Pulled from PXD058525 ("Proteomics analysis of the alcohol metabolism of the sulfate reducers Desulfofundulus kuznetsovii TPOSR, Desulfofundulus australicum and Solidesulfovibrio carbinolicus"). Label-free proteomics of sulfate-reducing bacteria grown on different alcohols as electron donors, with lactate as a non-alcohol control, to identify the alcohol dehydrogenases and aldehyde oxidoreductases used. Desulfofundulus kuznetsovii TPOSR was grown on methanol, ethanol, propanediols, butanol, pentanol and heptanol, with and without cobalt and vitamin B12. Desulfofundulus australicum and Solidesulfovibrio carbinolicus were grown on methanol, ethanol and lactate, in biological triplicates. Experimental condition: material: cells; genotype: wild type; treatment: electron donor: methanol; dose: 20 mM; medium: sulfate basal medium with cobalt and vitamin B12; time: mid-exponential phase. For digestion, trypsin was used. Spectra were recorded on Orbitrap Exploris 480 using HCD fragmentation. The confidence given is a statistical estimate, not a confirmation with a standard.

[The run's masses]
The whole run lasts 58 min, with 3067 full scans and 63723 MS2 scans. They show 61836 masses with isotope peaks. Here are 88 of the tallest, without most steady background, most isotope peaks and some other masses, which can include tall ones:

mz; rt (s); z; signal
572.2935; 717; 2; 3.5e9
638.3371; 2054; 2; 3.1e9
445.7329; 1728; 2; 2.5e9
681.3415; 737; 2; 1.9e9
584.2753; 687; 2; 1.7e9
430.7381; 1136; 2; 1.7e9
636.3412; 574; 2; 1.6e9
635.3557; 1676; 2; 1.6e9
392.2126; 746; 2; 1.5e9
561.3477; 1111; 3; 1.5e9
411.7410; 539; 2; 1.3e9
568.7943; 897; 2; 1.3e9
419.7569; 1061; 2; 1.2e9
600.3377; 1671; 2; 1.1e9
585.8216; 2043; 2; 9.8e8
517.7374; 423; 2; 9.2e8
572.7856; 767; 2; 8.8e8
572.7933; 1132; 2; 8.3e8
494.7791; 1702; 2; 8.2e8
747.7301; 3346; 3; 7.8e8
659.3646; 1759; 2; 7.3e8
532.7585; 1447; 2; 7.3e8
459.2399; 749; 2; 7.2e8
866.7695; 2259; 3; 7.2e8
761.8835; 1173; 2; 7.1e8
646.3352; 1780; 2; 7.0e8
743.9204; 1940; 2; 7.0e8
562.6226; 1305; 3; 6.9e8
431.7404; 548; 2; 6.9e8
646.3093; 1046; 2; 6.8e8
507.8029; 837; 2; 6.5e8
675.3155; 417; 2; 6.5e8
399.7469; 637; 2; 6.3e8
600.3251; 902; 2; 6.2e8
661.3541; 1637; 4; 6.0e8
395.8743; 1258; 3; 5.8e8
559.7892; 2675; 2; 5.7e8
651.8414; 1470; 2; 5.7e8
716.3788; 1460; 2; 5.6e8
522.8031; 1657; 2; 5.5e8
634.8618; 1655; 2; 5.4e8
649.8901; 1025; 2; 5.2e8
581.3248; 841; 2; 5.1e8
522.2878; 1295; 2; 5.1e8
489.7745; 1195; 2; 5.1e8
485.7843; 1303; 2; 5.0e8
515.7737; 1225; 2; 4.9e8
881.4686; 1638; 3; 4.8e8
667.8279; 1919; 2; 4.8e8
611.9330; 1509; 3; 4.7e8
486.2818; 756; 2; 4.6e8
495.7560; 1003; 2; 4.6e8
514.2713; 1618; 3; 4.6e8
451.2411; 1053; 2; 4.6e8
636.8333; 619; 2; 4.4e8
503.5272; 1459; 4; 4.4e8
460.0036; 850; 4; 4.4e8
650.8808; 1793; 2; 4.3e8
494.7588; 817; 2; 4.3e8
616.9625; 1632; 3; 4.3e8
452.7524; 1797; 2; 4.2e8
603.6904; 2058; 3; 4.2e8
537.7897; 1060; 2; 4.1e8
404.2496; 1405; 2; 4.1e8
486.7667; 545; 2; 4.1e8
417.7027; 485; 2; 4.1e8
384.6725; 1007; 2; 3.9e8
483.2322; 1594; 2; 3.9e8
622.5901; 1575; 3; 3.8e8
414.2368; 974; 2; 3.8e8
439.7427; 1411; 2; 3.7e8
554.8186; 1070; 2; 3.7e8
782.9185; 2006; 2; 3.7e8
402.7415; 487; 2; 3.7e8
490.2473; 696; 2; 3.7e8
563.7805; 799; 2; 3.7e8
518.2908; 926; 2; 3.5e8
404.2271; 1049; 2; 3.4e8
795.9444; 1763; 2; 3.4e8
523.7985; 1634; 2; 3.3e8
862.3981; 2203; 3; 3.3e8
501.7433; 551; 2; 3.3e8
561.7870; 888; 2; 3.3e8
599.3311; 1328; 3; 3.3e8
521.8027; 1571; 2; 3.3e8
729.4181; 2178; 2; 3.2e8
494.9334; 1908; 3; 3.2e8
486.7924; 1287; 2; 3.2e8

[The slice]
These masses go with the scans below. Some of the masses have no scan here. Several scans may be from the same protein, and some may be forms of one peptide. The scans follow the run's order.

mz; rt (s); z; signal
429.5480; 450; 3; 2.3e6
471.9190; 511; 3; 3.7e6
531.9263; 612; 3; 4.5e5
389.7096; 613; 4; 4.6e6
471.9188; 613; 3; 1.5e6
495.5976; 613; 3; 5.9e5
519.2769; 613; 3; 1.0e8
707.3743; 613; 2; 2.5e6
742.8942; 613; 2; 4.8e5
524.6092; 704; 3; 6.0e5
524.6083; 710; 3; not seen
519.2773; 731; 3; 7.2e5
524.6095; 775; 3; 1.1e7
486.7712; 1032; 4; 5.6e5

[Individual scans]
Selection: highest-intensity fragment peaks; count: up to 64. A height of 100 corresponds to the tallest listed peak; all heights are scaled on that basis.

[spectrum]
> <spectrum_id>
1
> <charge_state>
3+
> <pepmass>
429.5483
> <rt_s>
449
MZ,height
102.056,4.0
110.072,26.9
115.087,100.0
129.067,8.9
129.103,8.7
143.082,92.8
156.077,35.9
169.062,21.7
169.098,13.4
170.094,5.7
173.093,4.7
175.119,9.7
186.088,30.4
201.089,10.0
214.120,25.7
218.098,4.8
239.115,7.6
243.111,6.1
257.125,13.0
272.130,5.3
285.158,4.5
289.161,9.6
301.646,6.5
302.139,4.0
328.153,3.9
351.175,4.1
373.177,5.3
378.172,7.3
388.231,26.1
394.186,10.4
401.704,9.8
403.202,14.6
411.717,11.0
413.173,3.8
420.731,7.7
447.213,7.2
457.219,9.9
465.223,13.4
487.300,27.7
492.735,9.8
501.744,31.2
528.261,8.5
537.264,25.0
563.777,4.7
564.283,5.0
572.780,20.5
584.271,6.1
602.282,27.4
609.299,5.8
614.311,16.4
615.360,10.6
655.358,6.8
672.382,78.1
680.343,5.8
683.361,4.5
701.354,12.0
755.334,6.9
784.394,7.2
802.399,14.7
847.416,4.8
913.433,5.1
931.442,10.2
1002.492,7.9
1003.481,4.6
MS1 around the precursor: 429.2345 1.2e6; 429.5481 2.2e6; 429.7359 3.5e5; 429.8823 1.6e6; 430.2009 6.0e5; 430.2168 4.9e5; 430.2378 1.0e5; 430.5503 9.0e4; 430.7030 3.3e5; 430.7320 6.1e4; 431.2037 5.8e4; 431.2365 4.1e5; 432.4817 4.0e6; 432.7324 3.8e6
Top candidate: AAAAAETVHAHTH
Match confidence: very strong, 99%
Marked peaks:
- 102.056: immonium E
- 110.072: immonium H
- 115.087: a(2)
- 129.067: y(2)²⁺
- 143.082: b(2)
- 156.077: y(1)
- 173.093: int. AE-CO
- 201.089: int. AE
- 214.120: b(3)
- 239.115: y(2)-H2O
- 257.125: y(2)
- 285.158: b(4)
- 301.646: y(5)²⁺
- 302.139: int. AET
- 351.175: y(6)²⁺
- 394.186: y(3)
- 401.704: y(7)²⁺
- 447.213: y(4)-H2O
- 457.219: y(8)-H2O²⁺
- 465.223: y(4)
- 492.735: y(9)-H2O²⁺
- 501.744: y(9)²⁺
- 528.261: y(10)-H2O²⁺
- 537.264: y(10)²⁺
- 563.777: y(11)-H2O²⁺
- 564.283: y(11)-H2O²⁺ M+1
- 572.780: y(11)²⁺
- 584.271: y(5)-H2O
- 602.282: y(5)
- 701.354: y(6)
- 784.394: y(7)-H2O
- 802.399: y(7)
- 913.433: y(8)-H2O
- 931.442: y(8)

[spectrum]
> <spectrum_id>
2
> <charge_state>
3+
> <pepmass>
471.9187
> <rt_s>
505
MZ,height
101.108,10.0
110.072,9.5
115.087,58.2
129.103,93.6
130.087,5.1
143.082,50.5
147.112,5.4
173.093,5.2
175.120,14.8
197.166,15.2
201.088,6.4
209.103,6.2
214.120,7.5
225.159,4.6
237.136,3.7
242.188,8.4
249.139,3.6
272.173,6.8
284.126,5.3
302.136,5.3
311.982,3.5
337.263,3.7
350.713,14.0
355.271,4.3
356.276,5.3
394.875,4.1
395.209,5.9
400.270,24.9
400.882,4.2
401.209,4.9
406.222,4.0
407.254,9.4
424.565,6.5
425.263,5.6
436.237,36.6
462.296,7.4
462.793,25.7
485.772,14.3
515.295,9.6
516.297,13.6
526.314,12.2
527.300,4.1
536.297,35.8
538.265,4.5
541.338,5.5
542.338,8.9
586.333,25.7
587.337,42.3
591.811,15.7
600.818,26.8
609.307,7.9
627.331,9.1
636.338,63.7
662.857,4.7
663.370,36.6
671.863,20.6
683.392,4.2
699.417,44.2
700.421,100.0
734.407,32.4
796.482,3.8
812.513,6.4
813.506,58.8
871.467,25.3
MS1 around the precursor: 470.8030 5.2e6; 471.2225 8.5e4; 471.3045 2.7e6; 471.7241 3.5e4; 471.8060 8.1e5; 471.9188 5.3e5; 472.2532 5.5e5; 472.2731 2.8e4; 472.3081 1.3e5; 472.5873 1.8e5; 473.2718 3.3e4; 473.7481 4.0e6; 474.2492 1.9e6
Top candidate: AAAETVHAHTHLR
Match confidence: very strong, 99%
Marked peaks:
- 110.072: immonium H
- 115.087: a(2)
- 143.082: b(2)
- 173.093: int. AE-CO
- 175.120: y(1)
- 201.088: int. AE
- 209.103: int. HA
- 214.120: b(3)
- 237.136: int. VH
- 284.126: int. AET-H2O
- 302.136: int. AET
- 400.882: y(10)³⁺
- 407.254: y(3)-H2O
- 425.263: y(3)
- 436.237: y(7)²⁺
- 485.772: y(8)²⁺
- 526.314: y(4)
- 536.297: y(9)²⁺
- 591.811: y(10)-H2O²⁺
- 600.818: y(10)²⁺
- 627.331: y(11)-H2O²⁺
- 636.338: y(11)²⁺
- 662.857: y(12)-H2O²⁺
- 663.370: y(5)
- 671.863: y(12)²⁺
- 734.407: y(6)
- 871.467: y(7)

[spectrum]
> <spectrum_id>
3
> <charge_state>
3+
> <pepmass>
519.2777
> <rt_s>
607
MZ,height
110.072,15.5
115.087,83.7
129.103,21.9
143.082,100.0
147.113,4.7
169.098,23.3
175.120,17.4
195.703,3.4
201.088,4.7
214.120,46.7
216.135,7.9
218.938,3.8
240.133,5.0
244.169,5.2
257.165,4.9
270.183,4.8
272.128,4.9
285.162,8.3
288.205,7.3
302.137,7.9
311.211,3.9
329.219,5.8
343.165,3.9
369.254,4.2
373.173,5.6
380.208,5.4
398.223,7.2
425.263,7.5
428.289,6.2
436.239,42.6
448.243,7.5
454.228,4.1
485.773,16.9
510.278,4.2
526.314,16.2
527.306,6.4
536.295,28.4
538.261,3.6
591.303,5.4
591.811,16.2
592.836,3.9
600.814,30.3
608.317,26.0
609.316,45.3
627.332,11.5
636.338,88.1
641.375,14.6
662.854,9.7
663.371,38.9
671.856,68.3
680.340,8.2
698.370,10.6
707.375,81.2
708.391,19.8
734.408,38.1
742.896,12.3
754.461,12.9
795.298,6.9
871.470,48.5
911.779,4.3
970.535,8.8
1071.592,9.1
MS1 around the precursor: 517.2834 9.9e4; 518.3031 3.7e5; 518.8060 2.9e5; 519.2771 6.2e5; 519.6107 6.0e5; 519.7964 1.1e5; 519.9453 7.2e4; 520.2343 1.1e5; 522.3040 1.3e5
Compared with scan 2, this peptide measures about 142.08 Da heavier. The peaks in common include that scan's y(6), y(7), y(7)²⁺, y(8)²⁺, y(9)²⁺, y(10)²⁺, y(11)²⁺ and y(12)²⁺. Shifted by that mass, divided by the ion's charge: scan 2's y(10)³⁺ to 448.243 (y(12)³⁺ here).
Top candidate: AAAAAETVHAHTHLR
Match confidence: very strong, 99%
Marked peaks:
- 110.072: immonium H
- 115.087: a(2)
- 143.082: b(2)
- 175.120: y(1)
- 201.088: int. AE
- 214.120: b(3)
- 288.205: y(2)
- 302.137: int. AET
- 343.165: int. AAAE
- 373.173: int. AAET
- 425.263: y(3)
- 436.239: y(7)²⁺
- 448.243: y(12)³⁺
- 485.773: y(8)²⁺
- 526.314: y(4)
- 536.295: y(9)²⁺
- 591.811: y(10)-H2O²⁺
- 600.814: y(10)²⁺
- 627.332: y(11)-H2O²⁺
- 636.338: y(11)²⁺
- 662.854: y(12)-H2O²⁺
- 663.371: y(5)
- 671.856: y(12)²⁺
- 698.370: y(13)-H2O²⁺
- 707.375: y(13)²⁺
- 734.408: y(6)
- 742.896: y(14)²⁺
- 871.470: y(7)
- 970.535: y(8)
- 1071.592: y(9)

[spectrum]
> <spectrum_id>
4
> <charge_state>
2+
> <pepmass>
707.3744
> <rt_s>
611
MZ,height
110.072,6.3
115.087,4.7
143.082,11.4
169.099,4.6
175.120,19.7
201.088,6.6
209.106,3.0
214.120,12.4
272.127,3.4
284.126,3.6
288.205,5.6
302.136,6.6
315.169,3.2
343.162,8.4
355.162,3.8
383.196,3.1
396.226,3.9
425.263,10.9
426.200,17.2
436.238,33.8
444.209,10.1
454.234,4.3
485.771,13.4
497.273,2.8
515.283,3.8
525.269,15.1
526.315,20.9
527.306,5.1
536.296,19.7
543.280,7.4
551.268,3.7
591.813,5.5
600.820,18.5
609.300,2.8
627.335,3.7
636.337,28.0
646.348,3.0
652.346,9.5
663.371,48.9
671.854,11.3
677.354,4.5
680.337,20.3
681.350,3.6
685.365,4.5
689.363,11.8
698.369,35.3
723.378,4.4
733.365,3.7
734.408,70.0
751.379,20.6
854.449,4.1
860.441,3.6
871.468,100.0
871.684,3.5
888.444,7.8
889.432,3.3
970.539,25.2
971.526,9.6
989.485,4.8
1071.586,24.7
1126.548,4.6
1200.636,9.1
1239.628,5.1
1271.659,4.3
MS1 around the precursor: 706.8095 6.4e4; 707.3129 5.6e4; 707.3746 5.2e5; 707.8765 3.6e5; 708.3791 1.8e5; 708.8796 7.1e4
Same neutral mass as scan 2, at another charge, but 2 min later. Recurring here: scan 2's y(6), y(7), y(7)²⁺, y(8)²⁺, y(9)²⁺, y(10)²⁺, y(11)²⁺ and y(12)²⁺.
Top candidate: AAAETVHAHTHLR
Match confidence: very strong, 99%
Marked peaks:
- 110.072: immonium H
- 115.087: a(2)
- 143.082: b(2)
- 175.120: y(1)
- 201.088: int. AE
- 209.106: int. HA
- 214.120: b(3)
- 272.127: int. AAE
- 284.126: int. AET-H2O
- 288.205: y(2)
- 302.136: int. AET
- 315.169: a(4)
- 343.162: b(4)
- 425.263: y(3)
- 426.200: b(5)-H2O
- 436.238: y(7)²⁺
- 444.209: b(5)
- 485.771: y(8)²⁺
- 515.283: a(6)
- 525.269: b(6)-H2O
- 526.315: y(4)
- 536.296: y(9)²⁺
- 543.280: b(6)
- 591.813: y(10)-H2O²⁺
- 600.820: y(10)²⁺
- 627.335: y(11)-H2O²⁺
- 636.337: y(11)²⁺
- 646.348: y(5)-NH3
- 652.346: a(7)
- 663.371: y(5)
- 671.854: y(12)²⁺
- 680.337: b(7)
- 698.369: prec-H2O²⁺
- 723.378: a(8)
- 733.365: b(8)-H2O
- 734.408: y(6)
- 751.379: b(8)
- 854.449: y(7)-NH3
- 860.441: a(9)
- 871.468: y(7)
- 888.444: b(9)
- 970.539: y(8)
- 989.485: b(10)
- 1071.586: y(9)
- 1126.548: b(11)
- 1200.636: y(10)
- 1239.628: b(12)
- 1271.659: y(11)

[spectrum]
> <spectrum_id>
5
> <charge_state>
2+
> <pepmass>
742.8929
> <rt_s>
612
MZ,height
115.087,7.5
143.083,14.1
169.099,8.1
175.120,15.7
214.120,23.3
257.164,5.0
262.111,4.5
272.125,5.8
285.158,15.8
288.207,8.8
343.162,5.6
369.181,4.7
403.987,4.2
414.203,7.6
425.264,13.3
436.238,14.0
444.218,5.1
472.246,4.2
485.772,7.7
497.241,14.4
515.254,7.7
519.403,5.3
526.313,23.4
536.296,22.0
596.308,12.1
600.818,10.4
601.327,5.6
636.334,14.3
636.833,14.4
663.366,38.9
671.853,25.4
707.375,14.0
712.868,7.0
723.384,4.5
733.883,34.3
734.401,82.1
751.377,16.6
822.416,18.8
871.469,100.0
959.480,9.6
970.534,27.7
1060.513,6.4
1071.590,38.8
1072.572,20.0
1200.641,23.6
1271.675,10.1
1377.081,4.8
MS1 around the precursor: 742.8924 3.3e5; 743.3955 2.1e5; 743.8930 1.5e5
Relative to scan 2, the neutral mass is about 71.04 Da heavier. Recurring here: that scan's y(6), y(7), y(7)²⁺, y(8)²⁺, y(9)²⁺, y(10)²⁺, y(11)²⁺ and y(12)²⁺.
Top candidate: AAAAETVHAHTHLR
Match confidence: very strong, 99%
Marked peaks:
- 115.087: a(2)
- 143.083: b(2)
- 175.120: y(1)
- 214.120: b(3)
- 257.164: a(4)
- 272.125: int. AAE
- 285.158: b(4)
- 288.207: y(2)
- 343.162: int. AAAE
- 414.203: b(5)
- 425.264: y(3)
- 436.238: y(7)²⁺
- 485.772: y(8)²⁺
- 497.241: b(6)-H2O
- 515.254: b(6)
- 526.313: y(4)
- 536.296: y(9)²⁺
- 596.308: b(7)-H2O
- 600.818: y(10)²⁺
- 636.334: y(11)²⁺
- 636.833: y(11)²⁺ M+1
- 663.366: y(5)
- 671.853: y(12)²⁺
- 707.375: y(13)²⁺
- 723.384: a(8)
- 733.883: prec-H2O²⁺
- 734.401: y(6)
- 751.377: b(8)
- 822.416: b(9)
- 871.469: y(7)
- 959.480: b(10)
- 970.534: y(8)
- 1060.513: b(11)
- 1071.590: y(9)
- 1200.641: y(10)
- 1271.675: y(11)

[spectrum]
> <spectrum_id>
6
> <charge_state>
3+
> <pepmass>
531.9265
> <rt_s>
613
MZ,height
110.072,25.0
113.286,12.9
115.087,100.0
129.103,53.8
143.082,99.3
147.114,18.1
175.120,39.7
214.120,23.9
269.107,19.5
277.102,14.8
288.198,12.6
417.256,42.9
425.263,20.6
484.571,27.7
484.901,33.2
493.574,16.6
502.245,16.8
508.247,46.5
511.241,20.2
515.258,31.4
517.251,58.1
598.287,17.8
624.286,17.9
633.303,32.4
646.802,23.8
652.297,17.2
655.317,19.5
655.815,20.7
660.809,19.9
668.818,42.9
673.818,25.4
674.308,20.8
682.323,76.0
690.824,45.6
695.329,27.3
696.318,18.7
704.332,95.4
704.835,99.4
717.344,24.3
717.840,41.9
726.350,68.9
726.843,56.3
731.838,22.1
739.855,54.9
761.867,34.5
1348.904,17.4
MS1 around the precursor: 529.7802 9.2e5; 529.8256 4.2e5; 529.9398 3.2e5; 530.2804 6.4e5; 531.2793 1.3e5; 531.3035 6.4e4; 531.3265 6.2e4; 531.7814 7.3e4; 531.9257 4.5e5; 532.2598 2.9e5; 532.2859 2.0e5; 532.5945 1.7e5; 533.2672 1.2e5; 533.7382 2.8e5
Relative to scan 3, the neutral mass is about 37.95 Da heavier. The peaks in common include scan 3's b(2), b(3), y(1) and y(3). Shifted by that mass, divided by the ion's charge: scan 3's y(11)²⁺ to 655.317, y(12)²⁺ to 690.824, y(13)²⁺ to 726.350, y(14)²⁺ to 761.867.
Top candidate: AAAAAETVHAHTHLR + a calcium ion in place of two protons (+37.947 Da) (site open)
Match confidence: strong, 90%
Marked peaks:
- 110.072: immonium H
- 115.087: a(2)
- 143.082: b(2)
- 175.120: y(1)
- 214.120: b(3)
- 425.263: y(3)
- 484.571: y(13)³⁺
- 508.247: y(14)³⁺
- 646.802: y(11)-NH3²⁺
- 655.317: y(11)²⁺
- 655.815: y(11)²⁺ M+1
- 682.323: y(12)-NH3²⁺
- 690.824: y(12)²⁺
- 717.344: y(13)-H2O²⁺
- 717.840: y(13)-NH3²⁺
- 726.350: y(13)²⁺
- 761.867: y(14)²⁺

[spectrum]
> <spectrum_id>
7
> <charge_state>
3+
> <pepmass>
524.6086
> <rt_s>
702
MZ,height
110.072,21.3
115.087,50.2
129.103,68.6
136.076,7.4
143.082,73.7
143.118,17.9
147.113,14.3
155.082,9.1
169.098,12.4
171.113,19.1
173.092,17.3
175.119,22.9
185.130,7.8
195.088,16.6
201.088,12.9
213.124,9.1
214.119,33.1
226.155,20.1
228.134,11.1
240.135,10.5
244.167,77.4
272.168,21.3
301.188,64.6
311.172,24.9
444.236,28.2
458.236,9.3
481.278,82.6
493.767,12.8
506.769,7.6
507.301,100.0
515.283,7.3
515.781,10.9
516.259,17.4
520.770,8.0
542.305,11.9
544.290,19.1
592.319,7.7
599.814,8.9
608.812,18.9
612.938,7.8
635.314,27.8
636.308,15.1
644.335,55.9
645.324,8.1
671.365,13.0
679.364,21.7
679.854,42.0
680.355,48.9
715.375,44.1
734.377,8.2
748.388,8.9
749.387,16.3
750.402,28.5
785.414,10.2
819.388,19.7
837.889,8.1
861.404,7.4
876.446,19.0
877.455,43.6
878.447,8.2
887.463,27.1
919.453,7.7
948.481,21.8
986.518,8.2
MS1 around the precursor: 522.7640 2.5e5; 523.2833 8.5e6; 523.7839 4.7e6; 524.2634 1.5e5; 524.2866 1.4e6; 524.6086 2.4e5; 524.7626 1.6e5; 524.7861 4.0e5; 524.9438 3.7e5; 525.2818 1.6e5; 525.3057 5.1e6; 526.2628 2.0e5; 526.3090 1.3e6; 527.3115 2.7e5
Relative to scan 3, this peptide measures about 15.99 Da heavier. The peaks in common include scan 3's b(2), b(3) and y(1). Shifted by that mass, divided by the ion's charge: that scan's y(4) to 542.305, y(5) to 679.364, y(6) to 750.402, y(7) to 887.463, y(7)²⁺ to 444.236.
Top candidate: AAAAAETVHAHTH[+15.9949]LR
Match confidence: moderate, 70%
Marked peaks:
- 110.072: immonium H
- 115.087: a(2)
- 143.082: b(2)
- 175.119: y(1)
- 214.119: b(3)
- 444.236: y(7)²⁺
- 493.767: y(8)²⁺
- 542.305: y(4)
- 544.290: y(9)²⁺
- 599.814: y(10)-H2O²⁺
- 608.812: y(10)²⁺
- 644.335: y(11)²⁺
- 679.364: y(5)
- 679.854: y(12)²⁺
- 680.355: y(12)²⁺ M+1
- 715.375: y(13)²⁺
- 750.402: y(6)
- 887.463: y(7)
- 986.518: y(8)

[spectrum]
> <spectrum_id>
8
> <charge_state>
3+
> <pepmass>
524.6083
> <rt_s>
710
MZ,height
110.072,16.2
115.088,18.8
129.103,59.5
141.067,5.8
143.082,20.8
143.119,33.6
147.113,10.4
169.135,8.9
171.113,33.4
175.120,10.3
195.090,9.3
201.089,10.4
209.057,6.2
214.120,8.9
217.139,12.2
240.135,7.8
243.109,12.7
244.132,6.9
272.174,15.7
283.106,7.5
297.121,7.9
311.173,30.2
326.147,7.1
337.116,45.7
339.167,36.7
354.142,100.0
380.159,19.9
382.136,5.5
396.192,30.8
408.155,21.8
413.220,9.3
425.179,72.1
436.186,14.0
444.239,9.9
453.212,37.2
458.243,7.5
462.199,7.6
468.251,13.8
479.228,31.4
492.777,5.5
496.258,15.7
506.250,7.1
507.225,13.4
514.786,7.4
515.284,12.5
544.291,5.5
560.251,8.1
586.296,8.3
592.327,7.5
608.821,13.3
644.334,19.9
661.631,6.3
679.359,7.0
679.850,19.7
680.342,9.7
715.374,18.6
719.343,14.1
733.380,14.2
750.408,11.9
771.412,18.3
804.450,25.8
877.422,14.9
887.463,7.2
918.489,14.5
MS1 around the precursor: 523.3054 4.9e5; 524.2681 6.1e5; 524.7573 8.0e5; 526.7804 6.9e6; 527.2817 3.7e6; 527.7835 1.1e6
Top candidate: AAAAAETVHAH[+15.9949]THLR
Match confidence: very weak, 35%
Also possible: AAAAAETVHAHTH[+15.9949]LR, very weak, 35%
Marked peaks, assuming the first:
- 110.072: immonium H
- 115.088: a(2)
- 143.082: b(2)
- 175.120: y(1)
- 214.120: b(3)
- 444.239: y(7)²⁺
- 544.291: y(9)²⁺
- 586.296: b(7)
- 608.821: y(10)²⁺
- 644.334: y(11)²⁺
- 679.359: y(5)
- 679.850: y(12)²⁺
- 715.374: y(13)²⁺
- 733.380: y(6)-NH3
- 750.408: y(6)
- 887.463: y(7)

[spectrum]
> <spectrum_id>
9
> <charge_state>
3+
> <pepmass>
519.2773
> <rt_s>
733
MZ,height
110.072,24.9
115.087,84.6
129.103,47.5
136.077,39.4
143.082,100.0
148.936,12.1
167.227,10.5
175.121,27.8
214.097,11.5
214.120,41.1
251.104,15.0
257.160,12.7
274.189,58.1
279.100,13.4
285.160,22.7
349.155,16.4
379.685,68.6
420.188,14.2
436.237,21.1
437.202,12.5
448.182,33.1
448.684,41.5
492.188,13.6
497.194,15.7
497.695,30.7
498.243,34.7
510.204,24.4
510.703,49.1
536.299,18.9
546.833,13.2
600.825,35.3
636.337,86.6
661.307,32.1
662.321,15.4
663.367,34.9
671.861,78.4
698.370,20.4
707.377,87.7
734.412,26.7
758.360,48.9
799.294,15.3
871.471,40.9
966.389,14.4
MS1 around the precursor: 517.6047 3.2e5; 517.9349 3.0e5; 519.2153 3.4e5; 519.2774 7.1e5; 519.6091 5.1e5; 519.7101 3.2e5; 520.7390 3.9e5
Same precursor as scan 3, but 2 min later. The peaks in common include scan 3's y(6), y(7), y(7)²⁺, y(9)²⁺, y(10)²⁺, y(11)²⁺, y(12)²⁺ and y(13)²⁺.
Top candidate: AAAAAETVHAHTHLR
Match confidence: very strong, 99%
Marked peaks:
- 110.072: immonium H
- 115.087: a(2)
- 143.082: b(2)
- 175.121: y(1)
- 214.120: b(3)
- 285.160: b(4)
- 436.237: y(7)²⁺
- 536.299: y(9)²⁺
- 600.825: y(10)²⁺
- 636.337: y(11)²⁺
- 663.367: y(5)
- 671.861: y(12)²⁺
- 698.370: y(13)-H2O²⁺
- 707.377: y(13)²⁺
- 734.412: y(6)
- 871.471: y(7)

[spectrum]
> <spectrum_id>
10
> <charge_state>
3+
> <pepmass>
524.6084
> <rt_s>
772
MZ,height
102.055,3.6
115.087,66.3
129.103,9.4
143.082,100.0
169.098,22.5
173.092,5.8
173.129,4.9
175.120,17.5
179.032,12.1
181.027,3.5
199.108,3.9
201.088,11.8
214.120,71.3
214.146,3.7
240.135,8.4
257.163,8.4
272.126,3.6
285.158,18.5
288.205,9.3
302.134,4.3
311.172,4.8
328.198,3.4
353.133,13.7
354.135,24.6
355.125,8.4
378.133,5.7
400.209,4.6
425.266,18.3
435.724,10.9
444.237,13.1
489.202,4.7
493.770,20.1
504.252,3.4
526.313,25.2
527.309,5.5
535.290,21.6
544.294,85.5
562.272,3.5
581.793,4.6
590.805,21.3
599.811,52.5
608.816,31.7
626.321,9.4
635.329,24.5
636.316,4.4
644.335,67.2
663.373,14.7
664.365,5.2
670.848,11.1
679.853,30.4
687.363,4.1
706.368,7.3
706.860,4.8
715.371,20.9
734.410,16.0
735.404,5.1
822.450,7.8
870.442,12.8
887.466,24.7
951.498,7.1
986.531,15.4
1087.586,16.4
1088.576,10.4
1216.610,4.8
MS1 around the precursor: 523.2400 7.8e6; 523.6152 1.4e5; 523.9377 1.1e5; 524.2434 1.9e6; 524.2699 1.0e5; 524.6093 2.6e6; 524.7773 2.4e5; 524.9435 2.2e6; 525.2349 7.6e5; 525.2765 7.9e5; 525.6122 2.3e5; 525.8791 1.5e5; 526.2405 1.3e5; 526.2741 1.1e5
Relative to scan 3, the neutral mass is about 15.99 Da heavier. The peaks in common include that scan's b(2), b(3), y(1), y(2), y(3), y(4), y(5) and y(6). Shifted by that mass, divided by the ion's charge: that scan's y(7) to 887.466, y(7)²⁺ to 444.237, y(8) to 986.531, y(8)²⁺ to 493.770, y(9) to 1087.586.
Top candidate: AAAAAETVH[+15.9949]AHTHLR
Match confidence: strong, 90%
Marked peaks:
- 102.055: immonium E
- 115.087: a(2)
- 143.082: b(2)
- 173.092: int. AE-CO
- 175.120: y(1)
- 201.088: int. AE
- 214.120: b(3)
- 257.163: a(4)
- 272.126: int. AAE
- 285.158: b(4)
- 288.205: y(2)
- 302.134: int. AET
- 425.266: y(3)
- 435.724: y(7)-NH3²⁺
- 444.237: y(7)²⁺
- 493.770: y(8)²⁺
- 526.313: y(4)
- 535.290: y(9)-H2O²⁺
- 544.294: y(9)²⁺
- 599.811: y(10)-H2O²⁺
- 608.816: y(10)²⁺
- 635.329: y(11)-H2O²⁺
- 644.335: y(11)²⁺
- 663.373: y(5)
- 670.848: y(12)-H2O²⁺
- 679.853: y(12)²⁺
- 706.368: y(13)-H2O²⁺
- 706.860: y(13)-NH3²⁺
- 715.371: y(13)²⁺
- 734.410: y(6)
- 870.442: y(7)-NH3
- 887.466: y(7)
- 986.531: y(8)
- 1087.586: y(9)

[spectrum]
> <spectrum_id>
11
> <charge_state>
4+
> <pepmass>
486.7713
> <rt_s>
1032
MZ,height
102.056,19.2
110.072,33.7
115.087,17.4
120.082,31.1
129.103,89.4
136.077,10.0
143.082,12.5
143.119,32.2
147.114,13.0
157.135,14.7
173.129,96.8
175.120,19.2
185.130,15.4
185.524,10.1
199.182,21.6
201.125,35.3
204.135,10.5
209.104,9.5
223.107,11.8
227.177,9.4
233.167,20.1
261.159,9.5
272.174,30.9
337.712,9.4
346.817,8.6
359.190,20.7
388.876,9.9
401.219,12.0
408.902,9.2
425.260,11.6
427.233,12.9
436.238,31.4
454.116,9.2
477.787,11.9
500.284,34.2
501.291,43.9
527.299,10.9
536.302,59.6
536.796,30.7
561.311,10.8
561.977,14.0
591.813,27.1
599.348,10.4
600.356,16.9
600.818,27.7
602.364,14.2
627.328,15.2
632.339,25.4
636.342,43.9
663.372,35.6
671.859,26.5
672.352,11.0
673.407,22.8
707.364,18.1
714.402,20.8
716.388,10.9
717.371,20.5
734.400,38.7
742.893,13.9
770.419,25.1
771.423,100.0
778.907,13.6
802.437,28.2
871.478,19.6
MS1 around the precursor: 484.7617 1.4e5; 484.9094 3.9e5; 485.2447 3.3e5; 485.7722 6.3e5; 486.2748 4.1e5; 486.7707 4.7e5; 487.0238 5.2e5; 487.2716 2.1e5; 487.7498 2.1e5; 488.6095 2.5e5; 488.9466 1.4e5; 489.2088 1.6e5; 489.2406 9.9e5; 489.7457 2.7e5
Compared with scan 3, the neutral mass is about 388.24 Da heavier. The peaks in common include that scan's y(7), y(7)²⁺, y(9)²⁺, y(10)²⁺, y(11)²⁺, y(12)²⁺, y(13)²⁺ and y(14)²⁺. Moved by the same mass: scan 3's b(3) to 602.364 (b(6) here).
Top candidate: LFKAAAAAETVHAHTHLR
Match confidence: very strong, 99%
Marked peaks:
- 102.056: immonium E
- 110.072: immonium H
- 115.087: int. AA-CO
- 120.082: immonium F
- 143.082: int. AA
- 173.129: int. TV-CO
- 175.120: y(1)
- 201.125: int. TV
- 209.104: int. HA
- 233.167: a(2)
- 261.159: b(2)
- 359.190: y(6)-NH3²⁺
- 425.260: y(3)
- 427.233: y(7)-H2O²⁺
- 436.238: y(7)²⁺
- 527.299: y(9)-H2O²⁺
- 536.302: y(9)²⁺
- 561.977: y(16)³⁺
- 591.813: y(10)-H2O²⁺
- 600.818: y(10)²⁺
- 602.364: b(6)
- 627.328: y(11)-H2O²⁺
- 632.339: b(13)-H2O²⁺
- 636.342: y(11)²⁺
- 663.372: y(5)
- 671.859: y(12)²⁺
- 673.407: b(7)
- 707.364: y(13)²⁺
- 716.388: y(6)-H2O
- 717.371: y(6)-NH3
- 734.400: y(6)
- 742.893: y(14)²⁺
- 871.478: y(7)

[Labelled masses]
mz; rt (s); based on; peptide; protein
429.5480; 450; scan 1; AAAAAETVHAHTH; Rubrerythrin (A0A4P6HKD0)
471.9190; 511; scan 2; AAAETVHAHTHLR; Rubrerythrin (A0A4P6HKD0)
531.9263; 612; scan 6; AAAAAETVHAHTHLR and a calcium ion in place of two protons (+37.947 Da), position not fixed by the fragments; Rubrerythrin (A0A4P6HKD0)
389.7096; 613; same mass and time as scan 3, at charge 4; AAAAAETVHAHTHLR; Rubrerythrin (A0A4P6HKD0)
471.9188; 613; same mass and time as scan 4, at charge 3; AAAETVHAHTHLR; Rubrerythrin (A0A4P6HKD0)
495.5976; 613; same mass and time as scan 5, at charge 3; AAAAETVHAHTHLR; Rubrerythrin (A0A4P6HKD0)
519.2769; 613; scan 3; AAAAAETVHAHTHLR; Rubrerythrin (A0A4P6HKD0)
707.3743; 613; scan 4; AAAETVHAHTHLR; Rubrerythrin (A0A4P6HKD0)
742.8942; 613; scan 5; AAAAETVHAHTHLR; Rubrerythrin (A0A4P6HKD0)
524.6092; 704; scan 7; AAAAAETVHAHTH[+15.9949]LR (uncertain); Rubrerythrin (A0A4P6HKD0), if the peptide is right
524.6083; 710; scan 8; AAAAAETVHAH[+15.9949]THLR (only a guess); Rubrerythrin (A0A4P6HKD0), if the peptide is right
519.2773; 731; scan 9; AAAAAETVHAHTHLR; Rubrerythrin (A0A4P6HKD0)
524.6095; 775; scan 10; AAAAAETVH[+15.9949]AHTHLR; Rubrerythrin (A0A4P6HKD0)
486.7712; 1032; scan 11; LFKAAAAAETVHAHTHLR; Rubrerythrin (A0A4P6HKD0)

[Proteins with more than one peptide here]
- Scans 1, 2, 3, 4, 5, 6, 9, 10 and 11: 5 peptides of Rubrerythrin (C3Y92_09105, A0A4P6HKD0, Solidesulfovibrio carbinolicus). These scans cover residues 40-57 of its 164 residues. Scans 7 and 8 may belong here too.